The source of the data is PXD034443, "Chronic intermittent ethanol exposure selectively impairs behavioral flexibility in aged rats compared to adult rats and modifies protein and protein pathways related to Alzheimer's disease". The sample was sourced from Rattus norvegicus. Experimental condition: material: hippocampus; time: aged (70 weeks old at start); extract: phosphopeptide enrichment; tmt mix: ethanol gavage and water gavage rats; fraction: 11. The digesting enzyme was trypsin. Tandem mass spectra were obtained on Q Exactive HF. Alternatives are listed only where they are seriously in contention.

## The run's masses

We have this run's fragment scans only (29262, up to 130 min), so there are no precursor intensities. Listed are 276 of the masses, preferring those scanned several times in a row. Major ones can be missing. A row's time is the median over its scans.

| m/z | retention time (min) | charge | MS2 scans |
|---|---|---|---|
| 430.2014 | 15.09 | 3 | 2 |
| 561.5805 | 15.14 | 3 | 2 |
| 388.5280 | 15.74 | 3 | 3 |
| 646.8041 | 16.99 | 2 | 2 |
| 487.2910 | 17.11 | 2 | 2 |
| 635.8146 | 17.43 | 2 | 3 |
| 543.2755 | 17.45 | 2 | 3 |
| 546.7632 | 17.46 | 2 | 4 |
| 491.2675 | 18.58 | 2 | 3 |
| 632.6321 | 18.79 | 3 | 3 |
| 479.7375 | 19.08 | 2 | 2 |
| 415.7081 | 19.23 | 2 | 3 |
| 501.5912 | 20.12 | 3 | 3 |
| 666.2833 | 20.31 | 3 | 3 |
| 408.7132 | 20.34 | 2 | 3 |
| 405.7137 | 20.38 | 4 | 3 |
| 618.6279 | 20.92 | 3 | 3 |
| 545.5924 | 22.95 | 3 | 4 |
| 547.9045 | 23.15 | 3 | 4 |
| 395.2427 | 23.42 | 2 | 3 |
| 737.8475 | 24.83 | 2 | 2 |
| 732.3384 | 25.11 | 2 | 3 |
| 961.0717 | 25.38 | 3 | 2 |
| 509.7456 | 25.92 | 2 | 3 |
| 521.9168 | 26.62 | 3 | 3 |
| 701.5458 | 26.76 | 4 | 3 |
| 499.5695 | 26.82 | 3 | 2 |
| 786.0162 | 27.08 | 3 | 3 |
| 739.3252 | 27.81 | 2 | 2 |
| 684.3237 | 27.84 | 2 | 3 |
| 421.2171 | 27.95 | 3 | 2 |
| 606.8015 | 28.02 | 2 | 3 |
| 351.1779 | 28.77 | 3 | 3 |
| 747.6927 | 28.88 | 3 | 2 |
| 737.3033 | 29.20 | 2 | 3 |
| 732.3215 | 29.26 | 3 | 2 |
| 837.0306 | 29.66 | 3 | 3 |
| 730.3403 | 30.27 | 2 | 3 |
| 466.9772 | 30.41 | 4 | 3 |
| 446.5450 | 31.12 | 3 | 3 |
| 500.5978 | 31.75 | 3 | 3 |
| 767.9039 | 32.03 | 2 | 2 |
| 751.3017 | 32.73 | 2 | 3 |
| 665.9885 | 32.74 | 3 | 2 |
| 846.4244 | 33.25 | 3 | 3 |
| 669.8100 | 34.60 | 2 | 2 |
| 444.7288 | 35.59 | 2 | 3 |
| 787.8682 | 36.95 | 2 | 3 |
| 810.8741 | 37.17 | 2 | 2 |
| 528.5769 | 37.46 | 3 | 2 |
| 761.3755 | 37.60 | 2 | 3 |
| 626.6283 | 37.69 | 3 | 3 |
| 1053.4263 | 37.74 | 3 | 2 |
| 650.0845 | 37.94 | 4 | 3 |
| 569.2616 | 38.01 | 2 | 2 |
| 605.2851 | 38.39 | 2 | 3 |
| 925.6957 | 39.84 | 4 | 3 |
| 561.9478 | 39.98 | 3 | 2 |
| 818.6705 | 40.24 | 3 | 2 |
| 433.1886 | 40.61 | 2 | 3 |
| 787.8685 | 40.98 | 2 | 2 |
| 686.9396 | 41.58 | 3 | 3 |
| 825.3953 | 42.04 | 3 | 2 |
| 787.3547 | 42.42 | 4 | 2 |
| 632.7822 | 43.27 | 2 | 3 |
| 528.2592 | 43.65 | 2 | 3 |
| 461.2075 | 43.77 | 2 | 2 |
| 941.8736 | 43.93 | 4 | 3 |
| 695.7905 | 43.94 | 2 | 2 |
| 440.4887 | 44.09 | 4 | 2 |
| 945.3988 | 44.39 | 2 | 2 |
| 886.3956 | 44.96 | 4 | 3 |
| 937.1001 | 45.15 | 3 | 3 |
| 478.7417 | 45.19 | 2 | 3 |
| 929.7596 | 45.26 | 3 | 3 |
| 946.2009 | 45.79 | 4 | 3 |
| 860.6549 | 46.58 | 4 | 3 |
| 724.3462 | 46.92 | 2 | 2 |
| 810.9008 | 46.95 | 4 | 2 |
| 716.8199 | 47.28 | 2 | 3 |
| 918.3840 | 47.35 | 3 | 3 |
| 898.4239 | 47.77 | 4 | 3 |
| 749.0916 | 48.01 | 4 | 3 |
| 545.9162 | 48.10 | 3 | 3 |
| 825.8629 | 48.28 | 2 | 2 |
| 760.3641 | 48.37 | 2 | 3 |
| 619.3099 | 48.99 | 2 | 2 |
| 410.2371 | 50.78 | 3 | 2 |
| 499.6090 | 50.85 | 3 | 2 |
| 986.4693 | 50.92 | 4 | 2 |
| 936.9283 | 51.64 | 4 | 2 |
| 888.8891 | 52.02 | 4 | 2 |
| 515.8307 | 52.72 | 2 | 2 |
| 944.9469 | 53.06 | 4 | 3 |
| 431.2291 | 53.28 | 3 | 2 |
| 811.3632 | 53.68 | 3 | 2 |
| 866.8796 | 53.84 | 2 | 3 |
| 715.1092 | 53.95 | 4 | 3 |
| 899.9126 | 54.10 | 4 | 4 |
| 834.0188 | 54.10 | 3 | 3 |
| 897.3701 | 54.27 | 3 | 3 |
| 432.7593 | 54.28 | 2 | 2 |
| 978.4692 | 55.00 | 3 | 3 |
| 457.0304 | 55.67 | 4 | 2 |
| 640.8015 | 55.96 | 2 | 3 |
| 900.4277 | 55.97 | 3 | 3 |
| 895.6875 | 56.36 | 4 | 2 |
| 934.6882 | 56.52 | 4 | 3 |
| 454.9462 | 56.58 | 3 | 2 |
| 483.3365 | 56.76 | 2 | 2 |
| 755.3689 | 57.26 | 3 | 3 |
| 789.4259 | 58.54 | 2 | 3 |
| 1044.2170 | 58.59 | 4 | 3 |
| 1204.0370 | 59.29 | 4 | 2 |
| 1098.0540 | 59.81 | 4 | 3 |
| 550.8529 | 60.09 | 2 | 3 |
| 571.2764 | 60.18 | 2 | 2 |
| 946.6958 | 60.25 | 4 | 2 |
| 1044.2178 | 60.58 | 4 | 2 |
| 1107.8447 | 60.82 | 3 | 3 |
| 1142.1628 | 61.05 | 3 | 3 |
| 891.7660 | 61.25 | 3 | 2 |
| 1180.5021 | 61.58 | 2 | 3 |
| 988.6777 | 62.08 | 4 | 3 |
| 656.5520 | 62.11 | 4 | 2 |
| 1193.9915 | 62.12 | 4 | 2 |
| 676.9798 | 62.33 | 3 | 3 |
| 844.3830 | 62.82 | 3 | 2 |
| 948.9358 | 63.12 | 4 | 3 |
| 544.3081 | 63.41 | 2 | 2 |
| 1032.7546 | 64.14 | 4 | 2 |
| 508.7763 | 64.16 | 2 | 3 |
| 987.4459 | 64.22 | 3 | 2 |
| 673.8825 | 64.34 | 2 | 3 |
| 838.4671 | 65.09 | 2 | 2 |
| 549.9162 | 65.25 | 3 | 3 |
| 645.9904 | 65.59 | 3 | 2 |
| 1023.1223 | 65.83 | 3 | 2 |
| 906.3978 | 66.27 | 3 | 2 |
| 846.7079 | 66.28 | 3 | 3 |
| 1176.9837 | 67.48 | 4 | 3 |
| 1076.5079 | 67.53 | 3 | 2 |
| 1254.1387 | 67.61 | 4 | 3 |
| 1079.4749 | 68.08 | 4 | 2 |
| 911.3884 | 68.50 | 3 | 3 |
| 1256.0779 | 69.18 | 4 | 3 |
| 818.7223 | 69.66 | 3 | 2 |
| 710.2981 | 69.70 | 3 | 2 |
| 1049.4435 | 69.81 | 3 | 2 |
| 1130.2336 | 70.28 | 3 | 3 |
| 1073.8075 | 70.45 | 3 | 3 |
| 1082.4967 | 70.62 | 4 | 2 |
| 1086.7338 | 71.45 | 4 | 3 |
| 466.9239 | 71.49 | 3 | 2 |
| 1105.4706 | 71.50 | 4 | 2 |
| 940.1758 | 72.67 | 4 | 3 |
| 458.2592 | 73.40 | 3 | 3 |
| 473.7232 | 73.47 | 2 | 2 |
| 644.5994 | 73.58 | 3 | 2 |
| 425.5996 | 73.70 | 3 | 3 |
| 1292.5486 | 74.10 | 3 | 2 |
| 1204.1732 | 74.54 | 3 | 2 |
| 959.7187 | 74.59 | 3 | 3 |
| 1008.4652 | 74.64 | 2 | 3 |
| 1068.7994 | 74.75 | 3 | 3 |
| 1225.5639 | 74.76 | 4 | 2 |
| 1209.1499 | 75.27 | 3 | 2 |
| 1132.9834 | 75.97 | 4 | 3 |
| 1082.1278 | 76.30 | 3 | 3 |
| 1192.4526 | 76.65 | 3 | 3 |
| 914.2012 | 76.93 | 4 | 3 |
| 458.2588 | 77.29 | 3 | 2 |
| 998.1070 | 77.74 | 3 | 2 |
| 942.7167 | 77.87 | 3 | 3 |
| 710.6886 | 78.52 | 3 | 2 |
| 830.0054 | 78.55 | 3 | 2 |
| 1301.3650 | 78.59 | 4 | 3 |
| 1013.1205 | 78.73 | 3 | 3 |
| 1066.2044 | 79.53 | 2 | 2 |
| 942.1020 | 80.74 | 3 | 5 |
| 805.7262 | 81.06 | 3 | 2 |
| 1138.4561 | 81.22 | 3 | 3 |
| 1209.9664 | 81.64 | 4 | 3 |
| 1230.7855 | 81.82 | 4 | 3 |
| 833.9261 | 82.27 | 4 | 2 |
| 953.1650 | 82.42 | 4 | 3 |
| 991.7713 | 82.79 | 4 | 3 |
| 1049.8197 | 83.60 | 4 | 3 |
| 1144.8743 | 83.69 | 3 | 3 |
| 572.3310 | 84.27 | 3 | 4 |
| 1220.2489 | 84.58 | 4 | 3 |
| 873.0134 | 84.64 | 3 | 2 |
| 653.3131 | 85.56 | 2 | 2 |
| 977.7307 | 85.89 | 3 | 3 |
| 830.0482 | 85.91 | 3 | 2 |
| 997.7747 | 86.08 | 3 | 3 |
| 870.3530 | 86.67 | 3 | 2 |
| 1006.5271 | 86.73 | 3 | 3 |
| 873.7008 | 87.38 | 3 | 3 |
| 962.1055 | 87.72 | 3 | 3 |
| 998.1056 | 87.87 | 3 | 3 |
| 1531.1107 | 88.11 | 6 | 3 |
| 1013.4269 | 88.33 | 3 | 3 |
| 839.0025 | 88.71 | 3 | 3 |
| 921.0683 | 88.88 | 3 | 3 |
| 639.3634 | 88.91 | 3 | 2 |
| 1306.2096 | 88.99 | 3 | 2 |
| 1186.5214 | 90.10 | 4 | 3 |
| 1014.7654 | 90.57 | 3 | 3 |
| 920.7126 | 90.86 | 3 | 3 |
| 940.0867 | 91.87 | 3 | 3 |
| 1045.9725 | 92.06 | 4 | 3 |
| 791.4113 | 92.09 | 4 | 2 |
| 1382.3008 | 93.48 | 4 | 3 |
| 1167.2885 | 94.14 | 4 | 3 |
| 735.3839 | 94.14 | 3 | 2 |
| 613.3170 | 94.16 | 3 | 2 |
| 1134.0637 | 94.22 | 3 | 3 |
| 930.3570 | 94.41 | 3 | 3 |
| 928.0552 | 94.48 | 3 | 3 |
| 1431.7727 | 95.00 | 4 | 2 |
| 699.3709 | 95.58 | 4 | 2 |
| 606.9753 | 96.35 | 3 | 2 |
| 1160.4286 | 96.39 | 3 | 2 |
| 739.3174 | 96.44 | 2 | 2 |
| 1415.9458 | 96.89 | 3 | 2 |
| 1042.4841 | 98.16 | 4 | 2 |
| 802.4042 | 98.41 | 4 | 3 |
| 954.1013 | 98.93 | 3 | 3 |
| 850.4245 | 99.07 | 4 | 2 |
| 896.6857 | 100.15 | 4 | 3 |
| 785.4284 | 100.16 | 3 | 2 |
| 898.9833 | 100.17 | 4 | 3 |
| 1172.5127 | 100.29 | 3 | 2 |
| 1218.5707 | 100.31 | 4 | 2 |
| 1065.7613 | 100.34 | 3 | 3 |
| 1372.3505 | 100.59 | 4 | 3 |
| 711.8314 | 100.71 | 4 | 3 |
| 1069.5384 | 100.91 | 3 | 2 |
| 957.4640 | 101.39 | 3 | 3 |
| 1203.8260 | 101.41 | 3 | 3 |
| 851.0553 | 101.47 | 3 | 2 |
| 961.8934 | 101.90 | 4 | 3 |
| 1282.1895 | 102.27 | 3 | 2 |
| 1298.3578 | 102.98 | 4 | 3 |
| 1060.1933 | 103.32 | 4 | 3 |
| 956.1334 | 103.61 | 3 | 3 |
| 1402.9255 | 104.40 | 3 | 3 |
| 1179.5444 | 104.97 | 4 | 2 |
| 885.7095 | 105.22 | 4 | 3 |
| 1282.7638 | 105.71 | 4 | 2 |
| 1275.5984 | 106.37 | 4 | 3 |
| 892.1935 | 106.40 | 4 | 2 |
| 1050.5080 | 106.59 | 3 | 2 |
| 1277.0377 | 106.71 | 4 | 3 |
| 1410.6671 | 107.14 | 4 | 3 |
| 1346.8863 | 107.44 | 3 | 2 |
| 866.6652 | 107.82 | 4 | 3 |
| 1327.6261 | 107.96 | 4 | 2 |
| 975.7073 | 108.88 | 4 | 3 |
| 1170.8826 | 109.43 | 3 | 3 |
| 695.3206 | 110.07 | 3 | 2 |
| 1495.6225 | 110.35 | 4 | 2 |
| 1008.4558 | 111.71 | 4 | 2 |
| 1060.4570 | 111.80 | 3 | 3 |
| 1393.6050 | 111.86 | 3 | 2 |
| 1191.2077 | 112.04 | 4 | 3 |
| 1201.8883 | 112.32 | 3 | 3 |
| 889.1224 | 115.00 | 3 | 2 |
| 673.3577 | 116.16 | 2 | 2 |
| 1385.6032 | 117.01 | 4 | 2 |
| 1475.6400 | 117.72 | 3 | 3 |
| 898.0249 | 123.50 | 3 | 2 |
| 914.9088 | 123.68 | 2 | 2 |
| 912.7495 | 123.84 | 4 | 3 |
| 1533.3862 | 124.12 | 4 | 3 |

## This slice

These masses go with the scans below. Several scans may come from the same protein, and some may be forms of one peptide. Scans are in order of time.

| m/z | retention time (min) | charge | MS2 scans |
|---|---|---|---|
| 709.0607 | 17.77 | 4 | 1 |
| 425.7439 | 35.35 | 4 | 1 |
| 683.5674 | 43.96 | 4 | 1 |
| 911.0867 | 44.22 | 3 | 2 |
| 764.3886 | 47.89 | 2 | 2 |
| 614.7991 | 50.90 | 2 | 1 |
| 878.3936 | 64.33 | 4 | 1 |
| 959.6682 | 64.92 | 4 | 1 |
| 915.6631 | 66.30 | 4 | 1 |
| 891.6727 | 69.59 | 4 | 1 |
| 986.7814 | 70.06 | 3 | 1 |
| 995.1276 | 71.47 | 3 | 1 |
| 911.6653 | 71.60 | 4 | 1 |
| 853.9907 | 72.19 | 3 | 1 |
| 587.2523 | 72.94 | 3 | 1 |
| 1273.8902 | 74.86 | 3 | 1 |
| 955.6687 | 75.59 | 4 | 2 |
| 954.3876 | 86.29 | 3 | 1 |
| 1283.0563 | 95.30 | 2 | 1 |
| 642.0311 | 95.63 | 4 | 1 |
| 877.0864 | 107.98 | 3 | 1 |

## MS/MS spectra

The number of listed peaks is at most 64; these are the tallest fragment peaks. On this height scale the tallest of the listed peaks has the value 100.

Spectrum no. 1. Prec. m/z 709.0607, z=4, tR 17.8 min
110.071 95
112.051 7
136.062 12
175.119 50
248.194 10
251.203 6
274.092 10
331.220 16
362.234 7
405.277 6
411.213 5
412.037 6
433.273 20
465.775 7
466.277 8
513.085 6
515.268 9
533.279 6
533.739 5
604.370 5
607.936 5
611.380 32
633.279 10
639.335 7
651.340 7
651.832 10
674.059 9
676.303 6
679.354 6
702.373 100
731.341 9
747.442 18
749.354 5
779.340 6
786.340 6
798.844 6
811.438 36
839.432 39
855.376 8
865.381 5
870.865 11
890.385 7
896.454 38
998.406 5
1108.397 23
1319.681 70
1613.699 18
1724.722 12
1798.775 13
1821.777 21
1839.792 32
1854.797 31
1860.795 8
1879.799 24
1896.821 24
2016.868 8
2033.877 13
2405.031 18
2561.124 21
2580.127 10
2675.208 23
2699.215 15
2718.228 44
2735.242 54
Peak assignments:
m/z 175.119: y1 +R
m/z 331.220: y2 +R
m/z 533.279: y4 +SD
m/z 749.354: y6 +TD
m/z 362.234: b1 +[TMTpro]-G
m/z 433.273: b2 +A
m/z 702.373: b5 +PGD
m/z 839.432: b6 +H
m/z 896.454: b7 +G
m/z 515.268: y4-H2O
m/z 731.341: y6-H2O
m/z 1613.699: y15-H3PO4
m/z 1839.792: y17-H3PO4
m/z 1896.821: y18-H3PO4
m/z 2033.877: y19-H3PO4
m/z 411.213: b6-H2O^2
m/z 2405.031: b22-H3PO4
m/z 2561.124: b23-H3PO4
m/z 405.277: a2
m/z 811.438: a6
m/z 110.071: imm. H
Suggested sequence: [TMTpro]-GAPGDHGPEGS[Phospho]GGERHSDTDSDRR
Estimated probability: 0.50
Not ruled out: [TMTpro]-GAPGDHGPEGSGGERHS[Phospho]DTDSDRR (0.30); anything else (0.20)
Localization is not certain.
From: Translocation protein SEC62 (Sec62, Q7TP42), if the peptide is right

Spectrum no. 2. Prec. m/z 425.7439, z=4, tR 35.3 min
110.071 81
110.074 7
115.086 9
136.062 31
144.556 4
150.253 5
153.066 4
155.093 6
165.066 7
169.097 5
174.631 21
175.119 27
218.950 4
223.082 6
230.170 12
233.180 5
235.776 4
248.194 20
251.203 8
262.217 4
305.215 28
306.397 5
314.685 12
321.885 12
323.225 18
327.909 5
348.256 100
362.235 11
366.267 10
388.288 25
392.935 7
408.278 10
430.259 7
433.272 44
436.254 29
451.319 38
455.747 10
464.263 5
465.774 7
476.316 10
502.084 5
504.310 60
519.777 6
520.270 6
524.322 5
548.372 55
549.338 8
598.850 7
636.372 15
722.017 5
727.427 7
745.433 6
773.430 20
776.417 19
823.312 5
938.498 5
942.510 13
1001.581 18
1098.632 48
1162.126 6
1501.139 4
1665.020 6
Peak assignments:
m/z 451.319: y1 +K[TMTpro]
m/z 548.372: y2 +P
m/z 436.254: b1 +[TMTpro]-M
m/z 549.338: b2 +I
m/z 636.372: b3 +S
m/z 773.430: b4 +H
m/z 455.747: b5^2 +H
m/z 519.777: b6^2 +Q
m/z 745.433: a4
m/z 110.071: imm. H
m/z 305.215: tag ion
Suggested sequence: [TMTpro]-MISHHQNPK[TMTpro]
Estimated probability: 0.99
From: NADH-ubiquinone oxidoreductase chain 2 (ND2, Q5UAJ8)

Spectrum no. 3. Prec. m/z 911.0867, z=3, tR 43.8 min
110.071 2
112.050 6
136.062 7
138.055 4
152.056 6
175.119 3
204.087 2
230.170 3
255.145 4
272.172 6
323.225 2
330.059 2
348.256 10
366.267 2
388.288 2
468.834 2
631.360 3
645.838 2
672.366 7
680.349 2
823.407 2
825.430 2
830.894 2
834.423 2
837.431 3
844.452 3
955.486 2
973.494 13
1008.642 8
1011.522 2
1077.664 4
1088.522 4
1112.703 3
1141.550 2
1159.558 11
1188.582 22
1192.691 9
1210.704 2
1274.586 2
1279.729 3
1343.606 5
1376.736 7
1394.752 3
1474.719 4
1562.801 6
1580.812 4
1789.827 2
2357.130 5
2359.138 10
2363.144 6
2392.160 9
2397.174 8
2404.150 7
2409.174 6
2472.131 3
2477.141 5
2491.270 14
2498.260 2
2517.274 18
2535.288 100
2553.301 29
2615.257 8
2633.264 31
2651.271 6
Peak assignments:
m/z 175.119: y1 +R
m/z 272.172: y2 +P
m/z 672.366: y6
m/z 844.452: y8 +AT
m/z 973.494: y9 +E
m/z 1088.522: y10 +D
m/z 1159.558: y11 +A
m/z 1274.586: y12 +D
m/z 1008.642: b3 +[TMTpro]-K[TMTpro]RD
m/z 645.838: b5^2 +S[Phospho]D
m/z 255.145: y2-NH3
m/z 955.486: y9-H2O
m/z 1141.550: y11-H2O
m/z 1343.606: y13-H3PO4
m/z 1077.664: b4-H3PO4
m/z 1192.691: b5-H3PO4
m/z 680.349: b6-H3PO4^2
m/z 1474.719: b7-H3PO4
m/z 830.894: b9-H3PO4^2
m/z 1789.827: b10-H3PO4
Suggested sequence: [TMTpro]-K[TMTpro]RDS[Phospho]DS[Phospho]DADEATPTTTPR
Estimated probability: 0.99
From: H/ACA ribonucleoprotein complex subunit DKC1 (Dkc1, P40615)

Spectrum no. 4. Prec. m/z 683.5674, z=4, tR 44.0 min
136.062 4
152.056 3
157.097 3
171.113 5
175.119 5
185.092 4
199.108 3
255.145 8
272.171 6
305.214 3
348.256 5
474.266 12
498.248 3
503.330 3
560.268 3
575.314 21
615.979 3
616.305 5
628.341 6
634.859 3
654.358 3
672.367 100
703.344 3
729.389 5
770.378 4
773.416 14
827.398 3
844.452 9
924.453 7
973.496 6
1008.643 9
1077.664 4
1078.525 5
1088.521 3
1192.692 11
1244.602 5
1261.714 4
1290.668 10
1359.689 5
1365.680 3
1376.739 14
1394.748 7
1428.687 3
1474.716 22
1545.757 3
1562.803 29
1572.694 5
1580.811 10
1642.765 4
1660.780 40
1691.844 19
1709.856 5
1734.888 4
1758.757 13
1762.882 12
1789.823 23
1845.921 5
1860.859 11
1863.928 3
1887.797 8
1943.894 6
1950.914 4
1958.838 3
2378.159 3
Same neutral mass as scan 3, in a different charge state and at about the same time. Recurring here: that scan's b3, y1, y2, y6, y8, y9 and y10.
Peak assignments:
m/z 175.119: y1 +R
m/z 272.171: y2 +P
m/z 474.266: y4 +TT
m/z 575.314: y5 +T
m/z 672.367: y6 +P
m/z 773.416: y7 +T
m/z 844.452: y8 +A
m/z 973.496: y9 +E
m/z 1088.521: y10 +D
m/z 1008.643: b3 +[TMTpro]-K[TMTpro]RD
m/z 1290.668: b5 +S[Phospho]D
m/z 1572.694: b7 +S[Phospho]D
m/z 1758.757: b9 +AD
m/z 1887.797: b10 +E
m/z 1958.838: b11 +A
m/z 255.145: y2-NH3
m/z 654.358: y6-H2O
m/z 1077.664: b4-H3PO4
m/z 1192.692: b5-H3PO4
m/z 1359.689: b6-H3PO4
m/z 1474.716: b7-H3PO4
m/z 1545.757: b8-H3PO4
m/z 1660.780: b9-H3PO4
m/z 1789.823: b10-H3PO4
m/z 1860.859: b11-H3PO4
m/z 171.113: internal TP-CO
m/z 199.108: internal TP
m/z 305.214: tag ion
Suggested sequence: [TMTpro]-K[TMTpro]RDS[Phospho]DS[Phospho]DADEATPTTTPR
Estimated probability: 0.99
From: H/ACA ribonucleoprotein complex subunit DKC1 (Dkc1, P40615)

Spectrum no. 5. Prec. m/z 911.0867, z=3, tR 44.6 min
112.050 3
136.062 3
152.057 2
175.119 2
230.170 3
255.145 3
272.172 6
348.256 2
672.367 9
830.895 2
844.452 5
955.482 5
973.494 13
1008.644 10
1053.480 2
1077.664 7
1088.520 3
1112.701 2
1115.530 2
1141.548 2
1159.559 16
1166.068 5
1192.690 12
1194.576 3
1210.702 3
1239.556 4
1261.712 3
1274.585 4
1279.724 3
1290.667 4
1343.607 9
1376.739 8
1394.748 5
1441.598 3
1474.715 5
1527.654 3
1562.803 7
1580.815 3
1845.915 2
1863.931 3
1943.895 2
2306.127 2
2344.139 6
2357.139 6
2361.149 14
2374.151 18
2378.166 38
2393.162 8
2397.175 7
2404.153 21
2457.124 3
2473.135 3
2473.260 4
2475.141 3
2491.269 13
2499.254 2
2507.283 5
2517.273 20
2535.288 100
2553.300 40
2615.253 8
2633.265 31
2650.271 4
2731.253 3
Same precursor as scan 3. The peaks in common include that scan's y1, y2, y6, y8, y9, y10, y11 and y12.
Peak assignments:
m/z 175.119: y1 +R
m/z 272.172: y2 +P
m/z 672.367: y6
m/z 844.452: y8 +AT
m/z 973.494: y9 +E
m/z 1088.520: y10 +D
m/z 1159.559: y11 +A
m/z 1274.585: y12 +D
m/z 1008.644: b3 +[TMTpro]-K[TMTpro]RD
m/z 1290.667: b5 +S[Phospho]D
m/z 255.145: y2-NH3
m/z 955.482: y9-H2O
m/z 1141.548: y11-H2O
m/z 1343.607: y13-H3PO4
m/z 1077.664: b4-H3PO4
m/z 1192.690: b5-H3PO4
m/z 1474.715: b7-H3PO4
m/z 830.895: b9-H3PO4^2
m/z 2731.253: precursor
Suggested sequence: [TMTpro]-K[TMTpro]RDS[Phospho]DS[Phospho]DADEATPTTTPR
Estimated probability: 0.99
From: H/ACA ribonucleoprotein complex subunit DKC1 (Dkc1, P40615)

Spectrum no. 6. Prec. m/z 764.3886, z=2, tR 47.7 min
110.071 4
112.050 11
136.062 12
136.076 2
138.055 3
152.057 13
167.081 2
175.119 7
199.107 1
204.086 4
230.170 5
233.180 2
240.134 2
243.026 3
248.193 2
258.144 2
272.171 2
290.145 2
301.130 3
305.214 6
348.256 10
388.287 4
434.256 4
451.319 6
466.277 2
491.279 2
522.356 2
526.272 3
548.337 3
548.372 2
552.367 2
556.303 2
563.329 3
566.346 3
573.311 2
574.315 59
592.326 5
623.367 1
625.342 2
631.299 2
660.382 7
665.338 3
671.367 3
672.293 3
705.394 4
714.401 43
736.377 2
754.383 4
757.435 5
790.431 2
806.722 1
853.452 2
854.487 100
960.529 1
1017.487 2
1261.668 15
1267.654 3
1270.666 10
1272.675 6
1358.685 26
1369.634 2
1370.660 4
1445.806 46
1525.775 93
Peak assignments:
m/z 175.119: y1 +R
m/z 272.171: y2 +P
m/z 466.277: y4 +PP
m/z 563.329: y5 +P
m/z 660.382: y6 +P
m/z 757.435: y7 +P
m/z 854.487: y8 +P
m/z 434.256: b1 +[TMTpro]-E
m/z 491.279: b2 +G
m/z 672.293: b3 +T[Phospho]
m/z 1017.487: y9-H2O
m/z 574.315: b3-H3PO4
m/z 671.367: b4-H3PO4
m/z 714.401: precursor-H3PO4^2
m/z 754.383: precursor-H2O^2
m/z 1525.775: precursor
m/z 305.214: tag ion
Suggested sequence: [TMTpro]-EGT[Phospho]PPPPPPPR as its M+2 isotope
Estimated probability: 0.99
From: Nuclear receptor co-repressor 2 (Ncor2, A0A0G2JU91)

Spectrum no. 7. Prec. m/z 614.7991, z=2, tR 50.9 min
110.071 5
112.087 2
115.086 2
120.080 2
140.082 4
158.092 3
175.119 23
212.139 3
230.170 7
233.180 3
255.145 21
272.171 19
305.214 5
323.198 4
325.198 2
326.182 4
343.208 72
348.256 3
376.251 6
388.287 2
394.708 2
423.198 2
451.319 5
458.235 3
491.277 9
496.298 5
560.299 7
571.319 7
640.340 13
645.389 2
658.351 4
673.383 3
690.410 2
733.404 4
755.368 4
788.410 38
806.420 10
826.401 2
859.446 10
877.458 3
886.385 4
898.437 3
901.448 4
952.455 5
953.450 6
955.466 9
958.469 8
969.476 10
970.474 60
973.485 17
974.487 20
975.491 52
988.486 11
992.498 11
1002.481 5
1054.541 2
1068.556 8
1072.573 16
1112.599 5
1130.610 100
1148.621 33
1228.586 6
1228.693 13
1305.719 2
Peak assignments:
m/z 175.119: y1 +R
m/z 272.171: y2 +P
m/z 343.208: y3 +A
m/z 458.235: y4 +D
m/z 571.319: y5 +L
m/z 376.251: b1 +[TMTpro]-A
m/z 491.277: b2 +D
m/z 886.385: b5 +S[Phospho]LD
m/z 158.092: y1-NH3
m/z 255.145: y2-NH3
m/z 325.198: y3-H2O
m/z 326.182: y3-NH3
m/z 640.340: y6-H3PO4
m/z 755.368: y7-H3PO4
m/z 560.299: b3-H3PO4
m/z 673.383: b4-H3PO4
m/z 788.410: b5-H3PO4
m/z 859.446: b6-H3PO4
m/z 348.256: a1
m/z 1228.586: precursor
m/z 112.087: imm. R-NH3
m/z 305.214: tag ion
Suggested sequence: [TMTpro]-ADS[Phospho]LDAPR
Estimated probability: 0.99
From: Protein ZNF365 (Znf365, Q5PQS2)

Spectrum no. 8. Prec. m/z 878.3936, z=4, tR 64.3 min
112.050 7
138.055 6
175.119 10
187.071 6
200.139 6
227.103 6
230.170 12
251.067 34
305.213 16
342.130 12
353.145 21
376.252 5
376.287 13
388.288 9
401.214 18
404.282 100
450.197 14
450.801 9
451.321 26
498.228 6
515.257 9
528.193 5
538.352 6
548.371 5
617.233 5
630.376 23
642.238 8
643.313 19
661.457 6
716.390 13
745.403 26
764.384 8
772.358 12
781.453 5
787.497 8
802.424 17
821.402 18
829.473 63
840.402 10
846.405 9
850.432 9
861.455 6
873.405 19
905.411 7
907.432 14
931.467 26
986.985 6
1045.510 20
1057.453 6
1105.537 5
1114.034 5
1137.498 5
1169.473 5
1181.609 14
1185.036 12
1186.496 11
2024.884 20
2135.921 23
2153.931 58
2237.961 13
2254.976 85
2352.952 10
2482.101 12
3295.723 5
Peak assignments:
m/z 175.119: y1 +R
m/z 401.214: y3 +PE
m/z 515.257: y4 +N
m/z 643.313: y5 +Q
m/z 772.358: y6 +E
m/z 873.405: y7 +T
m/z 2352.952: y20
m/z 404.282: b1 +[TMTpro]-V
m/z 630.376: b3 +PE
m/z 745.403: b4 +D
m/z 802.424: b5 +G
m/z 931.467: b6 +E
m/z 1045.510: b7 +N
m/z 1114.034: b18^2
m/z 498.228: y4-NH3
m/z 1057.453: y9-H3PO4
m/z 1186.496: y10-H3PO4
m/z 2024.884: y18-H3PO4
m/z 2153.931: y19-H3PO4
m/z 2254.976: y20-H3PO4
m/z 2482.101: y22-H3PO4
m/z 1105.537: b18-NH3^2
m/z 376.287: a1
m/z 187.071: internal GE
m/z 227.103: internal PE
m/z 342.130: internal PED
m/z 528.193: internal PEDGE
m/z 642.238: internal PEDGEN
m/z 305.213: tag ion
Suggested sequence: [TMTpro]-VPEDGENLTESERPNPSAES[Phospho]DTEQNPER
Estimated probability: 0.95
From: Unc-79 homolog, NALCN channel complex subunit (Unc79, A0A8I5ZNV0)

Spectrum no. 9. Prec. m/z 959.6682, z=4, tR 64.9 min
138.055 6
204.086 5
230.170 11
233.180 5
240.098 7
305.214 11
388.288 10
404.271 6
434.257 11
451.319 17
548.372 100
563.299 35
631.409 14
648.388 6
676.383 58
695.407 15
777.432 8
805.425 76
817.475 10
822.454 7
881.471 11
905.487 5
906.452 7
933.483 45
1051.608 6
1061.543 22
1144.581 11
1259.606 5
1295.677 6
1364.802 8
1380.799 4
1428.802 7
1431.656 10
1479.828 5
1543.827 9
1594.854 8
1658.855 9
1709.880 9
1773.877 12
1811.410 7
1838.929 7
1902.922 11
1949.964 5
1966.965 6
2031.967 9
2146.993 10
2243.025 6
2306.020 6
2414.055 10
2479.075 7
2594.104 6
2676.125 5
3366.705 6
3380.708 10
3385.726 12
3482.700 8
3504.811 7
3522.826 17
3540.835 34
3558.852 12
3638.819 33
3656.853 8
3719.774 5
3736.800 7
Peak assignments:
m/z 451.319: y1 +K[TMTpro]
m/z 548.372: y2 +P
m/z 695.407: y3 +M[Oxidation]
m/z 881.471: y5 +GE
m/z 1428.802: y7 +K[TMTpro]D
m/z 1543.827: y8 +D
m/z 1658.855: y9 +D
m/z 1773.877: y10 +D
m/z 1902.922: y11 +E
m/z 2031.967: y12 +E
m/z 2146.993: y13 +D
m/z 2479.075: y16 +GDC[Carbamidomethyl]
m/z 2594.104: y17 +D
m/z 434.257: b1 +[TMTpro]-E
m/z 563.299: b2 +E
m/z 676.383: b3 +L
m/z 805.425: b4 +E
m/z 933.483: b5 +Q
m/z 1061.543: b6 +Q
m/z 631.409: y3-CH4SO
m/z 817.475: y5-CH4SO
m/z 1364.802: y7-CH4SO
m/z 1479.828: y8-CH4SO
m/z 1594.854: y9-CH4SO
m/z 1709.880: y10-CH4SO
m/z 1838.929: y11-CH4SO
m/z 2243.025: y14-CH4SO
m/z 1144.581: b7-H3PO4
m/z 1259.606: b8-H3PO4
m/z 1431.656: b10-H3PO4
m/z 648.388: a3
m/z 777.432: a4
m/z 905.487: a5
m/z 305.214: tag ion
Suggested sequence: [TMTpro]-EELEQQT[Phospho]DGDC[Carbamidomethyl]DEEDDDK[TMTpro]DGEM[Oxidation]PK[TMTpro]
Estimated probability: 0.99
From: Translocation protein SEC62 (Sec62, Q7TP42)

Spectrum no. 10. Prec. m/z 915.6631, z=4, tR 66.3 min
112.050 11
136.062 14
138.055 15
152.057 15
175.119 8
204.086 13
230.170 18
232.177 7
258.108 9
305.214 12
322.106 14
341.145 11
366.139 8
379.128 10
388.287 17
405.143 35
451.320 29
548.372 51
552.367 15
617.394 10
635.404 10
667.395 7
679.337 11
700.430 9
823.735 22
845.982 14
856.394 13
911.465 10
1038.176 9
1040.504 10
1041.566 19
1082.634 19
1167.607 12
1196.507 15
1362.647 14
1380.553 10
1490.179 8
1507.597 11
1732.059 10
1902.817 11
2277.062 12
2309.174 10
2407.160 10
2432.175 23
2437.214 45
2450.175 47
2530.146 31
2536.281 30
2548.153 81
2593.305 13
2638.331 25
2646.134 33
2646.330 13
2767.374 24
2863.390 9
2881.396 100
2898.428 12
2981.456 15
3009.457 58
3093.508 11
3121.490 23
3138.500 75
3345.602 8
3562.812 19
Peak assignments:
m/z 1082.634: b4
m/z 2309.174: b15
m/z 2638.331: b18 +EVT
m/z 2767.374: b19 +E
m/z 322.106: y3-H3PO4
m/z 3121.490: b22-H2O
m/z 305.214: tag ion
Suggested sequence: [TMTpro]-SEEK[TMTpro]PETVEEEDRAAEVTEDQETS[Phospho]M[Oxidation]S
Estimated probability: 0.50
Not ruled out: anything else (0.50)
From: Caytaxin (Atcay, Q1M168), if the peptide is right

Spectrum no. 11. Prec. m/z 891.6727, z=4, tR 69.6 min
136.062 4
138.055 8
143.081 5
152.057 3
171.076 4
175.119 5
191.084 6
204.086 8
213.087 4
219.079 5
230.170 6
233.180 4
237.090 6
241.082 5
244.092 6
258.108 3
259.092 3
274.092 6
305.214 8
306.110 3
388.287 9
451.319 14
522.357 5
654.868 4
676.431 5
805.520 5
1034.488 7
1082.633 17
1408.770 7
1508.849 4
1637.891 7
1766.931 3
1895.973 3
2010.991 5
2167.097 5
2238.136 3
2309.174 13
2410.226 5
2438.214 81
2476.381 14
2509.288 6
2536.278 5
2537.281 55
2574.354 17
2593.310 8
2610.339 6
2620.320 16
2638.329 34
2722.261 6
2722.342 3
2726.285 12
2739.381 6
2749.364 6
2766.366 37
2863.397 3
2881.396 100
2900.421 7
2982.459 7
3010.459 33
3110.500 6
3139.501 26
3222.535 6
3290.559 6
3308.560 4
Peak assignments:
m/z 237.090: y2 +MS
m/z 1082.633: b4
m/z 654.868: b6^2 +PE
m/z 1508.849: b8 +TV
m/z 1637.891: b9 +E
m/z 1766.931: b10 +E
m/z 1895.973: b11 +E
m/z 2010.991: b12 +D
m/z 2167.097: b13 +R
m/z 2238.136: b14 +A
m/z 2309.174: b15 +A
m/z 2438.214: b16 +E
m/z 2537.281: b17 +V
m/z 2638.329: b18 +T
m/z 3010.459: b21 +EDQ
m/z 3139.501: b22 +E
m/z 219.079: y2-H2O
m/z 306.110: y3-H2O
m/z 2620.320: b18-H2O
m/z 2749.364: b19-H2O
m/z 3222.535: b23-H2O
m/z 2410.226: a16
m/z 2509.288: a17
m/z 2610.339: a18
m/z 2982.459: a21
m/z 143.081: internal AA
m/z 241.082: internal EE-H2O
m/z 244.092: internal DQ
m/z 258.108: internal QE
m/z 259.092: internal EE
m/z 305.214: tag ion
Suggested sequence: [TMTpro]-SEEK[TMTpro]PETVEEEDRAAEVTEDQETSMS
Estimated probability: 0.99
From: Caytaxin (Atcay, Q1M168)

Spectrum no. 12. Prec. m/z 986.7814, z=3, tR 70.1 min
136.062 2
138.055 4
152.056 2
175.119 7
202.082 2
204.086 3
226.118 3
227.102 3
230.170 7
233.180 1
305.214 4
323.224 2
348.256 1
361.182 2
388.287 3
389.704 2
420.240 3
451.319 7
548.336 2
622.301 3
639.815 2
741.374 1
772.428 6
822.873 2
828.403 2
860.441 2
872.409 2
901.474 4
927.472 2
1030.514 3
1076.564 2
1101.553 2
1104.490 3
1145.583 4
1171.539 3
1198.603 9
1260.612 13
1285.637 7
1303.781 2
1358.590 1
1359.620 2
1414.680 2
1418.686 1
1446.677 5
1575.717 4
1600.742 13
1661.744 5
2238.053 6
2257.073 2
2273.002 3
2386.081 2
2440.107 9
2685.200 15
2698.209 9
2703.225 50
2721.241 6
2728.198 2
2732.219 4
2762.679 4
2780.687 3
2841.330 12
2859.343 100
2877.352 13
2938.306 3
Peak assignments:
m/z 175.119: y1 +R
m/z 361.182: y3 +GE
m/z 772.428: y7
m/z 901.474: y8 +E
m/z 1030.514: y9 +E
m/z 1101.553: y10 +A
m/z 1198.603: y11 +P
m/z 1285.637: y12 +S
m/z 1414.680: y13 +E
m/z 1600.742: y15 +GE
m/z 420.240: b1 +[TMTpro]-D
m/z 622.301: b3 +SD
m/z 389.704: b4^2 +R
m/z 1076.564: b7 +VAQ
m/z 1358.590: b9 +S[Phospho]D
m/z 860.441: b5-NH3
m/z 1145.583: b8-H3PO4
m/z 1260.612: b9-H3PO4
m/z 1446.677: b11-H3PO4
m/z 1575.717: b12-H3PO4
m/z 305.214: tag ion
Suggested sequence: [TMTpro]-DSDRVAQS[Phospho]DGEESPAEEGQLLGER
Estimated probability: 0.99
From: Protein transport protein Sec31A (Sec31a, Q9Z2Q1)

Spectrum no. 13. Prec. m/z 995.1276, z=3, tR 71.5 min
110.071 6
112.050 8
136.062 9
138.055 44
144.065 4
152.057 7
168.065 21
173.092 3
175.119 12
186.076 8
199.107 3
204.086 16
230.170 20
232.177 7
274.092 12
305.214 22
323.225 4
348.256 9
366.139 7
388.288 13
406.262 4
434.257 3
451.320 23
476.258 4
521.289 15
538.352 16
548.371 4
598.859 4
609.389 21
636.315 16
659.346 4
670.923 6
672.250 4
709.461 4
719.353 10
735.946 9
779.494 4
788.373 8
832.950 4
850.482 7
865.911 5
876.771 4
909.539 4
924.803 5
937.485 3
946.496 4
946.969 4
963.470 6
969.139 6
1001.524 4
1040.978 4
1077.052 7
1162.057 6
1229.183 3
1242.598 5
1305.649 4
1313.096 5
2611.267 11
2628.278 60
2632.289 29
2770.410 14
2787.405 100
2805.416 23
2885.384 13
Peak assignments:
m/z 451.320: y1 +K[TMTpro]
m/z 538.352: y2 +S
m/z 609.389: y3 +A
m/z 779.494: y5 +AV
m/z 670.923: y7^2 +K[TMTpro]E
m/z 406.262: b1 +[TMTpro]-T
m/z 521.289: b2 +D
m/z 636.315: b3 +D
m/z 719.353: b4-H3PO4
m/z 305.214: tag ion
Suggested sequence: [TMTpro]-TDDT[Phospho]S[Phospho]GEDNDEK[TMTpro]EAVASK[TMTpro]
Estimated probability: 0.99
From: Nuclear receptor co-repressor 2 (Ncor2, A0A0G2JU91)

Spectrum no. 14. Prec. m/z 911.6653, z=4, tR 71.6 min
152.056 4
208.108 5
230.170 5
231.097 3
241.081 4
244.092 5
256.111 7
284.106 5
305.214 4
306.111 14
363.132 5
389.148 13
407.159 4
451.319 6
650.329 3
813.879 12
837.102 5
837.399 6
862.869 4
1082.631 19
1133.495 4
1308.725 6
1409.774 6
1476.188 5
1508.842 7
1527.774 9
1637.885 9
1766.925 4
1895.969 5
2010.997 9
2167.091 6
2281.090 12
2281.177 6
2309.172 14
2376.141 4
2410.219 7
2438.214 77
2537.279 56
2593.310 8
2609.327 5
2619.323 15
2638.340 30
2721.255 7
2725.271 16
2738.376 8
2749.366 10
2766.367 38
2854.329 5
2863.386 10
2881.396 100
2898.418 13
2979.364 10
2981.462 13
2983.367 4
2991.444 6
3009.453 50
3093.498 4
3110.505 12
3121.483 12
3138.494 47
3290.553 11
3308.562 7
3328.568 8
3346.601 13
Relative to scan 11, this peptide measures about 79.97 Da heavier. Recurring here: that scan's b10, b11, b12, b13, b15, b16, b17 and b18.
Peak assignments:
m/z 650.329: b3 +[TMTpro]-SEE
m/z 1082.631: b4 +K[TMTpro]
m/z 1308.725: b6 +PE
m/z 1409.774: b7 +T
m/z 1508.842: b8 +V
m/z 1637.885: b9 +E
m/z 1766.925: b10 +E
m/z 1895.969: b11 +E
m/z 2010.997: b12 +D
m/z 2167.091: b13 +R
m/z 2309.172: b15 +AA
m/z 2438.214: b16 +E
m/z 2537.279: b17 +V
m/z 2638.340: b18 +T
m/z 306.111: y3-H3PO4
m/z 407.159: y4-H3PO4
m/z 2749.366: b19-H2O
m/z 3121.483: b22-H2O
m/z 2281.177: a15
m/z 2410.219: a16
m/z 305.214: tag ion
Suggested sequence: [TMTpro]-SEEK[TMTpro]PETVEEEDRAAEVTEDQETS[Phospho]MS
Estimated probability: 0.80
Not ruled out: [TMTpro]-SEEK[TMTpro]PETVEEEDRAAEVT[Phospho]EDQETSMS (0.10); [TMTpro]-SEEK[TMTpro]PETVEEEDRAAEVTEDQET[Phospho]SMS (0.05)
Localization is not certain.
From: Caytaxin (Atcay, Q1M168)

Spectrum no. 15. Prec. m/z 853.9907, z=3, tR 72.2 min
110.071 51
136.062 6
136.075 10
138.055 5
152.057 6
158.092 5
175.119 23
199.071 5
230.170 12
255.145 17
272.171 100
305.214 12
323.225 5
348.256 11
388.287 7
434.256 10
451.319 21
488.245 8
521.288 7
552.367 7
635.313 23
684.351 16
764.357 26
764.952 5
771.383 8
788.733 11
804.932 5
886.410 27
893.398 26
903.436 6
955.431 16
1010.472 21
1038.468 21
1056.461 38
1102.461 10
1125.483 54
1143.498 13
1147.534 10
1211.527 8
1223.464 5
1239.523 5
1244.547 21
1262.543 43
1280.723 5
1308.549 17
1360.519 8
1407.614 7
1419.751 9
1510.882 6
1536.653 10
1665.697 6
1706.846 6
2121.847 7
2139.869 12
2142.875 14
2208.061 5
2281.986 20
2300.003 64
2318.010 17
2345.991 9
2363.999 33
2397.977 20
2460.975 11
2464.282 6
Peak assignments:
m/z 175.119: y1 +R
m/z 272.171: y2 +P
m/z 488.245: y4 +SE
m/z 635.313: y5 +F
m/z 764.357: y6 +E
m/z 893.398: y7 +E
m/z 1056.461: y8 +Y
m/z 1223.464: y9 +S[Phospho]
m/z 1360.519: y10 +H
m/z 434.256: b1 +[TMTpro]-E
m/z 521.288: b2 +S
m/z 684.351: b3 +Y
m/z 771.383: b4 +S
m/z 886.410: b5 +D
m/z 158.092: y1-NH3
m/z 255.145: y2-NH3
m/z 1125.483: y9-H3PO4
m/z 1262.543: y10-H3PO4
m/z 955.431: b6-H3PO4
m/z 1102.461: b7-H3PO4
m/z 1239.523: b8-H3PO4
m/z 110.071: imm. H
m/z 136.075: imm. Y
m/z 305.214: tag ion
Suggested sequence: [TMTpro]-ESYSDS[Phospho]M[Oxidation]HS[Phospho]YEEFSEPR
Estimated probability: 0.99
From: Protein unc-13 homolog A (Unc13a, Q62768)

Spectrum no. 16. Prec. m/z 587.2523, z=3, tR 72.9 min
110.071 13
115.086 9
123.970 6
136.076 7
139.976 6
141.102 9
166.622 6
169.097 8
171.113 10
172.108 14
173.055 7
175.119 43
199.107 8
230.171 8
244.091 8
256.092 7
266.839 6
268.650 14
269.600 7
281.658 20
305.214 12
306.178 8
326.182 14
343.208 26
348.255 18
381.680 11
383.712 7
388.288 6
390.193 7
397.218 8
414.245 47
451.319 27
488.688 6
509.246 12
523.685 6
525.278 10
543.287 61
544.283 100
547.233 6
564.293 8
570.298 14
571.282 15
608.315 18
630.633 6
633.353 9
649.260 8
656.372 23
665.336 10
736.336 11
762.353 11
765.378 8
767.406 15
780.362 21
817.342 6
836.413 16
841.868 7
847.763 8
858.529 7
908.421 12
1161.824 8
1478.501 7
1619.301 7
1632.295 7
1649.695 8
Peak assignments:
m/z 175.119: y1 +R
m/z 343.208: y3 +PA
m/z 172.108: y3^2
m/z 414.245: y4 +A
m/z 543.287: y5 +E
m/z 656.372: y6 +L
m/z 326.182: y3-NH3
m/z 397.218: y4-NH3
m/z 525.278: y5-H2O
m/z 767.406: y7-NH3
m/z 383.712: y7-H2O^2
Suggested sequence: [Acetyl]-SRAT[Phospho]S[Phospho]VGDQLEAPAR
Estimated probability: 0.45
Not ruled out: [Acetyl]-S[Phospho]RATS[Phospho]VGDQLEAPAR (0.40); [Acetyl]-S[Phospho]RAT[Phospho]SVGDQLEAPAR (0.05)
Localization is not certain.
From: Phospholipid-transporting ATPase (Atp8a2, A0A8I5ZQP3)

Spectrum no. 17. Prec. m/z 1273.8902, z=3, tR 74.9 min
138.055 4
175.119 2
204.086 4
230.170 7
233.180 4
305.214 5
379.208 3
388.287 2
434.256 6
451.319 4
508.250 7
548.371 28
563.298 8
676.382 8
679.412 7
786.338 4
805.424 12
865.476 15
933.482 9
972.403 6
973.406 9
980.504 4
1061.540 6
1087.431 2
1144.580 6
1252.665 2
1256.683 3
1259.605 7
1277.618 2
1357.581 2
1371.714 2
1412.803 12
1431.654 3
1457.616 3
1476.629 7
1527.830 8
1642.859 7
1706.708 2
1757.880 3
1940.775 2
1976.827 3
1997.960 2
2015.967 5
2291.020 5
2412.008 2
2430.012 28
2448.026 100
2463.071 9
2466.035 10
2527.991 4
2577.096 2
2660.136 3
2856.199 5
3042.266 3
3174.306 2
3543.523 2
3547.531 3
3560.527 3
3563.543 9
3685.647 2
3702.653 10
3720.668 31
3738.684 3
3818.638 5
Compared with scan 9, the neutral mass is about 15.99 Da lighter. The peaks in common include that scan's b1, b2, b3, b4, b5, b6, y1 and y2. Moved by the same mass: that scan's y3 to 679.412, y5 to 865.476, y7 to 1412.803, y8 to 1527.830, y9 to 1642.859.
Peak assignments:
m/z 451.319: y1 +K[TMTpro]
m/z 548.371: y2 +P
m/z 679.412: y3 +M
m/z 865.476: y5 +GE
m/z 980.504: y6 +D
m/z 1412.803: y7 +K[TMTpro]
m/z 1527.830: y8 +D
m/z 1642.859: y9 +D
m/z 1757.880: y10 +D
m/z 2015.967: y12 +EE
m/z 2291.020: y14 +C[Carbamidomethyl]D
m/z 2463.071: y16 +GD
m/z 434.256: b1 +[TMTpro]-E
m/z 563.298: b2 +E
m/z 676.382: b3 +L
m/z 805.424: b4 +E
m/z 933.482: b5 +Q
m/z 1061.540: b6 +Q
m/z 1357.581: b8 +T[Phospho]D
m/z 1997.960: y12-H2O
m/z 1144.580: b7-H3PO4
m/z 1259.605: b8-H3PO4
m/z 1431.654: b10-H3PO4
m/z 1706.708: b12-H3PO4
m/z 1457.616: b20-H3PO4^2
m/z 3174.306: b22-H3PO4
m/z 305.214: tag ion
Suggested sequence: [TMTpro]-EELEQQT[Phospho]DGDC[Carbamidomethyl]DEEDDDK[TMTpro]DGEMPK[TMTpro]
Estimated probability: 0.99
From: Translocation protein SEC62 (Sec62, Q7TP42)

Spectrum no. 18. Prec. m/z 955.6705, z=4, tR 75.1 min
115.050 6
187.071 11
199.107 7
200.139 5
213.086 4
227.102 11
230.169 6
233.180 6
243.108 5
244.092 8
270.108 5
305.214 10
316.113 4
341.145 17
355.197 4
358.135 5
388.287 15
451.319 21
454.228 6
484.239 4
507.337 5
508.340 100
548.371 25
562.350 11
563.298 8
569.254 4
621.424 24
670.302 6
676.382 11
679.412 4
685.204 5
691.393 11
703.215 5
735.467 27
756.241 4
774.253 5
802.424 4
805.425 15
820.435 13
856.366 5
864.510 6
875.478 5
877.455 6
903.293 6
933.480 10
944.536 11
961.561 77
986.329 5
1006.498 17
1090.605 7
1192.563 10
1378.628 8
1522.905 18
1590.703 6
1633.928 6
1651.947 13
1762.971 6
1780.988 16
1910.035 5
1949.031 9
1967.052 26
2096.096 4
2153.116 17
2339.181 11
Same neutral mass as scan 17, in a different charge state and at about the same time. Shared peaks include that scan's b2, b3, b4, b5, y1, y2 and y3.
Peak assignments:
m/z 451.319: y1 +K[TMTpro]
m/z 548.371: y2 +P
m/z 679.412: y3 +M
m/z 563.298: b2 +[TMTpro]-EE
m/z 676.382: b3 +L
m/z 805.425: b4 +E
m/z 933.480: b5 +Q
m/z 305.214: tag ion
Suggested sequence: [TMTpro]-EELEQQT[Phospho]DGDC[Carbamidomethyl]DEEDDDK[TMTpro]DGEMPK[TMTpro]
Estimated probability: 0.90
From: Translocation protein SEC62 (Sec62, Q7TP42)

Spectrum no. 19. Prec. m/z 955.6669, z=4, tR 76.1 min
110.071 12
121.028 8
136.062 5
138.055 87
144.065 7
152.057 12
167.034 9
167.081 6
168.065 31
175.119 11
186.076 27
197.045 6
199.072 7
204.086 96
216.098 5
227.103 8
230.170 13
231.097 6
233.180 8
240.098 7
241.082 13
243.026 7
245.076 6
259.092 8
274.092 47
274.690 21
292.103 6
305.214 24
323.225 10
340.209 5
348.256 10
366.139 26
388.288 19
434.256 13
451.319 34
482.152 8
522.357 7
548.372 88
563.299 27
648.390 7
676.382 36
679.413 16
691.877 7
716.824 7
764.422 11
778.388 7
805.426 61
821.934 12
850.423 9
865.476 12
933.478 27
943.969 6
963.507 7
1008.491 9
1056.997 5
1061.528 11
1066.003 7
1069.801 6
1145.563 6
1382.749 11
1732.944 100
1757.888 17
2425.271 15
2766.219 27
Same neutral mass as scan 17, in a different charge state. Shared peaks include that scan's b3, b4, b5, y1, y2, y3, y5 and y10.
Peak assignments:
m/z 451.319: y1 +K[TMTpro]
m/z 548.372: y2 +P
m/z 274.690: y2^2
m/z 679.413: y3 +M
m/z 340.209: y3^2
m/z 865.476: y5 +GE
m/z 764.422: y8^2 +DK[TMTpro]D
m/z 821.934: y9^2 +D
m/z 1757.888: y10 +D
m/z 943.969: y11^2 +E
m/z 1008.491: y12^2 +E
m/z 1066.003: y13^2 +D
m/z 434.256: b1 +[TMTpro]-E
m/z 563.299: b2 +E
m/z 676.382: b3 +L
m/z 805.426: b4 +E
m/z 933.478: b5 +Q
m/z 1056.997: y13-H2O^2
m/z 648.390: a3
m/z 778.388: internal DDDK[TMTpro]
m/z 305.214: tag ion
Suggested sequence: [TMTpro]-EELEQQT[Phospho]DGDC[Carbamidomethyl]DEEDDDK[TMTpro]DGEMPK[TMTpro]
Estimated probability: 0.99
From: Translocation protein SEC62 (Sec62, Q7TP42)

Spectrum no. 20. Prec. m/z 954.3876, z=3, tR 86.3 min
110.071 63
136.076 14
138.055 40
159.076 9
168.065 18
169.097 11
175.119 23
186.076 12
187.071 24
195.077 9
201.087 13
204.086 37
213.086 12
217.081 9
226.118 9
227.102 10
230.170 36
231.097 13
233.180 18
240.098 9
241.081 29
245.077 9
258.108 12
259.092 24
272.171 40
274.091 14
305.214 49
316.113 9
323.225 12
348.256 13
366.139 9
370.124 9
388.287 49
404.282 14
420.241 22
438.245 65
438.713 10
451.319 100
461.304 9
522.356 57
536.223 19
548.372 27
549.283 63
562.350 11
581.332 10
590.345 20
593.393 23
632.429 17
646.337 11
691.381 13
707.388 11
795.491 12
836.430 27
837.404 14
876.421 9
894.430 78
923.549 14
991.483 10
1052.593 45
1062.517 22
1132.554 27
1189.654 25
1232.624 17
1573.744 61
Peak assignments:
m/z 175.119: y1 +R
m/z 272.171: y2 +P
m/z 536.223: y4 +PS[Phospho]
m/z 404.282: b1 +[TMTpro]-V
m/z 461.304: b2 +G
m/z 590.345: b3 +E
m/z 837.404: b5 +C[Carbamidomethyl]S
m/z 894.430: b6 +G
m/z 991.483: b7 +P
m/z 1062.517: b8 +A
m/z 1232.624: b10 +AV
m/z 438.245: y4-H3PO4
m/z 876.421: b6-H2O
m/z 562.350: a3
m/z 226.118: internal GPA
m/z 305.214: tag ion
Suggested sequence: [TMTpro]-VGEC[Carbamidomethyl]SGPAAVNNSSDT[Phospho]ES[Phospho]VPS[Phospho]PR
Estimated probability: 0.30
Not ruled out: [TMTpro]-VGEC[Carbamidomethyl]SGPAAVNNSS[Phospho]DTES[Phospho]VPS[Phospho]PR (0.20); [TMTpro]-VGEC[Carbamidomethyl]SGPAAVNNSS[Phospho]DT[Phospho]ESVPS[Phospho]PR (0.15); [TMTpro]-VGEC[Carbamidomethyl]SGPAAVNNS[Phospho]SDTES[Phospho]VPS[Phospho]PR (0.10); anything else (0.25)
Localization is not certain.
From: Nuclear receptor co-repressor 2 (Ncor2, A0A0G2JU91), if the peptide is right

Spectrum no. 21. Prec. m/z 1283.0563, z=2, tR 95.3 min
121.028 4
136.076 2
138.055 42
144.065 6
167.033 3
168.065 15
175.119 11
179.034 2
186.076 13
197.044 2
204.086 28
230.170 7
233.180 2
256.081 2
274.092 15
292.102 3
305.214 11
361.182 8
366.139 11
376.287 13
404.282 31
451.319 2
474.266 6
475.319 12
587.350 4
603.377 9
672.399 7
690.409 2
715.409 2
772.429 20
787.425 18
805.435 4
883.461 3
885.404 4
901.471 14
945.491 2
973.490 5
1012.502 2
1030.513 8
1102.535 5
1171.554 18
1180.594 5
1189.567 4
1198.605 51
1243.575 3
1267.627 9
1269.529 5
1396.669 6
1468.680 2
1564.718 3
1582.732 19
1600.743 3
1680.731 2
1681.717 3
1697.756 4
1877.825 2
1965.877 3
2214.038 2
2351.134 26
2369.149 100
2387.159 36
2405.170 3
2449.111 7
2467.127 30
Against scan 12, this peptide measures about 393.22 Da lighter. Shared peaks include that scan's y1, y3, y7, y8, y9 and y11.
Peak assignments:
m/z 175.119: y1 +R
m/z 361.182: y3 +GE
m/z 474.266: y4 +L
m/z 587.350: y5 +L
m/z 715.409: y6 +Q
m/z 772.429: y7 +G
m/z 901.471: y8 +E
m/z 1030.513: y9 +E
m/z 1198.605: y11 +PA
m/z 404.282: b1 +[TMTpro]-V
m/z 475.319: b2 +A
m/z 603.377: b3 +Q
m/z 885.404: b5 +S[Phospho]D
m/z 883.461: y8-H2O
m/z 1012.502: y9-H2O
m/z 1180.594: y11-H2O
m/z 1267.627: y12-H3PO4
m/z 1396.669: y13-H3PO4
m/z 1582.732: y15-H3PO4
m/z 1697.756: y16-H3PO4
m/z 672.399: b4-H3PO4
m/z 787.425: b5-H3PO4
m/z 973.490: b7-H3PO4
m/z 1102.535: b8-H3PO4
m/z 1269.529: b9-H3PO4
m/z 376.287: a1
m/z 305.214: tag ion
Suggested sequence: [TMTpro]-VAQS[Phospho]DGEES[Phospho]PAEEGQLLGER
Estimated probability: 0.99
From: Protein transport protein Sec31A (Sec31a, Q9Z2Q1)

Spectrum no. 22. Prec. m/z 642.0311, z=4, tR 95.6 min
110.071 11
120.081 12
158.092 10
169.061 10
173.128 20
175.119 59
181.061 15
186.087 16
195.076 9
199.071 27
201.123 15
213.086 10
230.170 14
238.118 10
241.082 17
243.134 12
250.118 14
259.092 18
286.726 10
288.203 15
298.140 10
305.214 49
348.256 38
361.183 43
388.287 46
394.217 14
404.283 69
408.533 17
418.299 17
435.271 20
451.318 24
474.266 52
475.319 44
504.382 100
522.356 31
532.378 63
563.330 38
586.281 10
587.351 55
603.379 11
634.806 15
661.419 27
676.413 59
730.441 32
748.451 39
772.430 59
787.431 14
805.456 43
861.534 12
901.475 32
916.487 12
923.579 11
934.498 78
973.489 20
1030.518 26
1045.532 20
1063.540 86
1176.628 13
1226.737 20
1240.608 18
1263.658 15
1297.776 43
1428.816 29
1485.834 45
The same neutral mass as scan 21, at another charge and at about the same time. The peaks in common include that scan's b3, y1, y3, y4, y5, y7, y8 and y9.
Peak assignments:
m/z 175.119: y1 +R
m/z 361.183: y3 +GE
m/z 474.266: y4 +L
m/z 587.351: y5 +L
m/z 772.430: y7 +GQ
m/z 901.475: y8 +E
m/z 1030.518: y9 +E
m/z 404.283: b1 +[TMTpro]-V
m/z 475.319: b2 +A
m/z 603.379: b3 +Q
m/z 158.092: y1-NH3
m/z 787.431: b5-H3PO4
m/z 973.489: b7-H3PO4
m/z 298.140: internal PAE
m/z 305.214: tag ion
Suggested sequence: [TMTpro]-VAQS[Phospho]DGEES[Phospho]PAEEGQLLGER
Estimated probability: 0.99
From: Protein transport protein Sec31A (Sec31a, Q9Z2Q1)

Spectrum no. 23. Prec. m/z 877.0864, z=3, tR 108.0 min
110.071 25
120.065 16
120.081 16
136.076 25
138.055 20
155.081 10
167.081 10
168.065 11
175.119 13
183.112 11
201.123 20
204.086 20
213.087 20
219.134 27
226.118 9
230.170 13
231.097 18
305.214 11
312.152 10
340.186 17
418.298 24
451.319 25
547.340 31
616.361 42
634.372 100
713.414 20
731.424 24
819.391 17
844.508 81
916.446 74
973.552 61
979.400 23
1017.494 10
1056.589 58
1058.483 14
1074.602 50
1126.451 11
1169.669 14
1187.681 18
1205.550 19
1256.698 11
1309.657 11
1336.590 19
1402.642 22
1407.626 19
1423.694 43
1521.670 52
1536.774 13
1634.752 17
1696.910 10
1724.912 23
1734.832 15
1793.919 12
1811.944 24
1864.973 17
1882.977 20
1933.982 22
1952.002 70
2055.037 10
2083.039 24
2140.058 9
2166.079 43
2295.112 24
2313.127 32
Peak assignments:
m/z 120.065: y1 +T
m/z 219.134: y2 +V
m/z 418.298: b1 +[TMTpro]-I
m/z 547.340: b2 +E
m/z 634.372: b3 +S
m/z 731.424: b4 +P
m/z 844.508: b5 +L
m/z 973.552: b6 +E
m/z 1074.602: b7 +T
m/z 1187.681: b8 +L
m/z 1724.912: b13
m/z 1811.944: b14 +S
m/z 1882.977: b15 +A
m/z 201.123: y2-H2O
m/z 616.361: b3-H2O
m/z 713.414: b4-H2O
m/z 1056.589: b7-H2O
m/z 1169.669: b8-H2O
m/z 1256.698: b9-H2O
m/z 1793.919: b14-H2O
m/z 1864.973: b15-H2O
m/z 1952.002: b16-H3PO4
m/z 2083.039: b17-H3PO4
m/z 2313.127: b19-H3PO4
m/z 1696.910: a13
m/z 213.087: internal ET-H2O
m/z 231.097: internal ET
m/z 340.186: internal PLE
m/z 110.071: imm. H
m/z 305.214: tag ion
Suggested sequence: [TMTpro]-IESPLETLSAQNHSAS[Phospho]MTEVT
Estimated probability: 0.45
Not ruled out: [TMTpro]-IESPLETLSAQNHS[Phospho]ASMTEVT (0.25); [TMTpro]-IESPLETLSAQNHSASMT[Phospho]EVT (0.15); [TMTpro]-IESPLETLS[Phospho]AQNHSASMTEVT (0.10)
Localization is not certain.
From: Phospholipid phosphatase-related protein type 1 (Plppr1, Q6WAY2)

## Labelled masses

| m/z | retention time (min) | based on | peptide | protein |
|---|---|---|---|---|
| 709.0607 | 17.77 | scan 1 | [TMTpro]-GAPGDHGPEGS[Phospho]GGERHSDTDSDRR (uncertain) | Sec62, if the peptide is right |
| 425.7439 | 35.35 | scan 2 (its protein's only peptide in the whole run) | [TMTpro]-MISHHQNPK[TMTpro] | ND2 (rests on one peptide) |
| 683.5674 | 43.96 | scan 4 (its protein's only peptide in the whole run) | [TMTpro]-K[TMTpro]RDS[Phospho]DS[Phospho]DADEATPTTTPR | Dkc1 (rests on one peptide) |
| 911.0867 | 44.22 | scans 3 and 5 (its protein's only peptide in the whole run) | [TMTpro]-K[TMTpro]RDS[Phospho]DS[Phospho]DADEATPTTTPR | Dkc1 (rests on one peptide) |
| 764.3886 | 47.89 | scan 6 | [TMTpro]-EGT[Phospho]PPPPPPPR as its M+2 isotope | Ncor2 |
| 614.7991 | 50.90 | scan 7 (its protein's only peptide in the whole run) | [TMTpro]-ADS[Phospho]LDAPR | Znf365 (rests on one peptide) |
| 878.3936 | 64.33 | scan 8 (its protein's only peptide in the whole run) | [TMTpro]-VPEDGENLTESERPNPSAES[Phospho]DTEQNPER | Unc79 (rests on one peptide) |
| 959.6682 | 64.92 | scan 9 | [TMTpro]-EELEQQT[Phospho]DGDC[Carbamidomethyl]DEEDDDK[TMTpro]DGEM[Oxidation]PK[TMTpro] | Sec62 |
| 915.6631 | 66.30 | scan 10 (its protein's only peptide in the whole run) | [TMTpro]-SEEK[TMTpro]PETVEEEDRAAEVTEDQETS[Phospho]M[Oxidation]S (only a guess) | Atcay, if the peptide is right (rests on one peptide) |
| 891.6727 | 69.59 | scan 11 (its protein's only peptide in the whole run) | [TMTpro]-SEEK[TMTpro]PETVEEEDRAAEVTEDQETSMS | Atcay (rests on one peptide) |
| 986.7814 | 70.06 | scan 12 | [TMTpro]-DSDRVAQS[Phospho]DGEESPAEEGQLLGER | Sec31a |
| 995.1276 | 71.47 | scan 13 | [TMTpro]-TDDT[Phospho]S[Phospho]GEDNDEK[TMTpro]EAVASK[TMTpro] | Ncor2 |
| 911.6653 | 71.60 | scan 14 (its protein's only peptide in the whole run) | [TMTpro]-SEEK[TMTpro]PETVEEEDRAAEVTEDQETS[Phospho]MS (site uncertain) | Atcay (rests on one peptide) |
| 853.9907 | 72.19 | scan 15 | [TMTpro]-ESYSDS[Phospho]M[Oxidation]HS[Phospho]YEEFSEPR | Unc13a |
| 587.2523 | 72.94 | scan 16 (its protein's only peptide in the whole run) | [Acetyl]-SRAT[Phospho]S[Phospho]VGDQLEAPAR (site uncertain) | Atp8a2 (rests on one peptide) |
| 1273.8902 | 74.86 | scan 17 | [TMTpro]-EELEQQT[Phospho]DGDC[Carbamidomethyl]DEEDDDK[TMTpro]DGEMPK[TMTpro] | Sec62 |
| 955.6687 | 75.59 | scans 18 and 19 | [TMTpro]-EELEQQT[Phospho]DGDC[Carbamidomethyl]DEEDDDK[TMTpro]DGEMPK[TMTpro] | Sec62 |
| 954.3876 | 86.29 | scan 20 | [TMTpro]-VGEC[Carbamidomethyl]SGPAAVNNSSDT[Phospho]ES[Phospho]VPS[Phospho]PR (only a guess) | Ncor2, if the peptide is right |
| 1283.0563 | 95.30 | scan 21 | [TMTpro]-VAQS[Phospho]DGEES[Phospho]PAEEGQLLGER | Sec31a |
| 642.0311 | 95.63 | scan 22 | [TMTpro]-VAQS[Phospho]DGEES[Phospho]PAEEGQLLGER | Sec31a |
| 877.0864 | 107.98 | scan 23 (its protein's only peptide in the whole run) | [TMTpro]-IESPLETLSAQNHSAS[Phospho]MTEVT (site uncertain) | Plppr1 (rests on one peptide) |

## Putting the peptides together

- Scans 6 and 13: 2 peptides of Nuclear receptor co-repressor 2 (Ncor2, A0A0G2JU91). These scans cover residues 550-567 and 1388-1398 of its 2546 residues. Scan 20 may belong here too.
- Scans 12, 21 and 22: 2 peptides of Protein transport protein Sec31A (Sec31a, Q9Z2Q1). These scans cover residues 519-542 of its 1249 residues.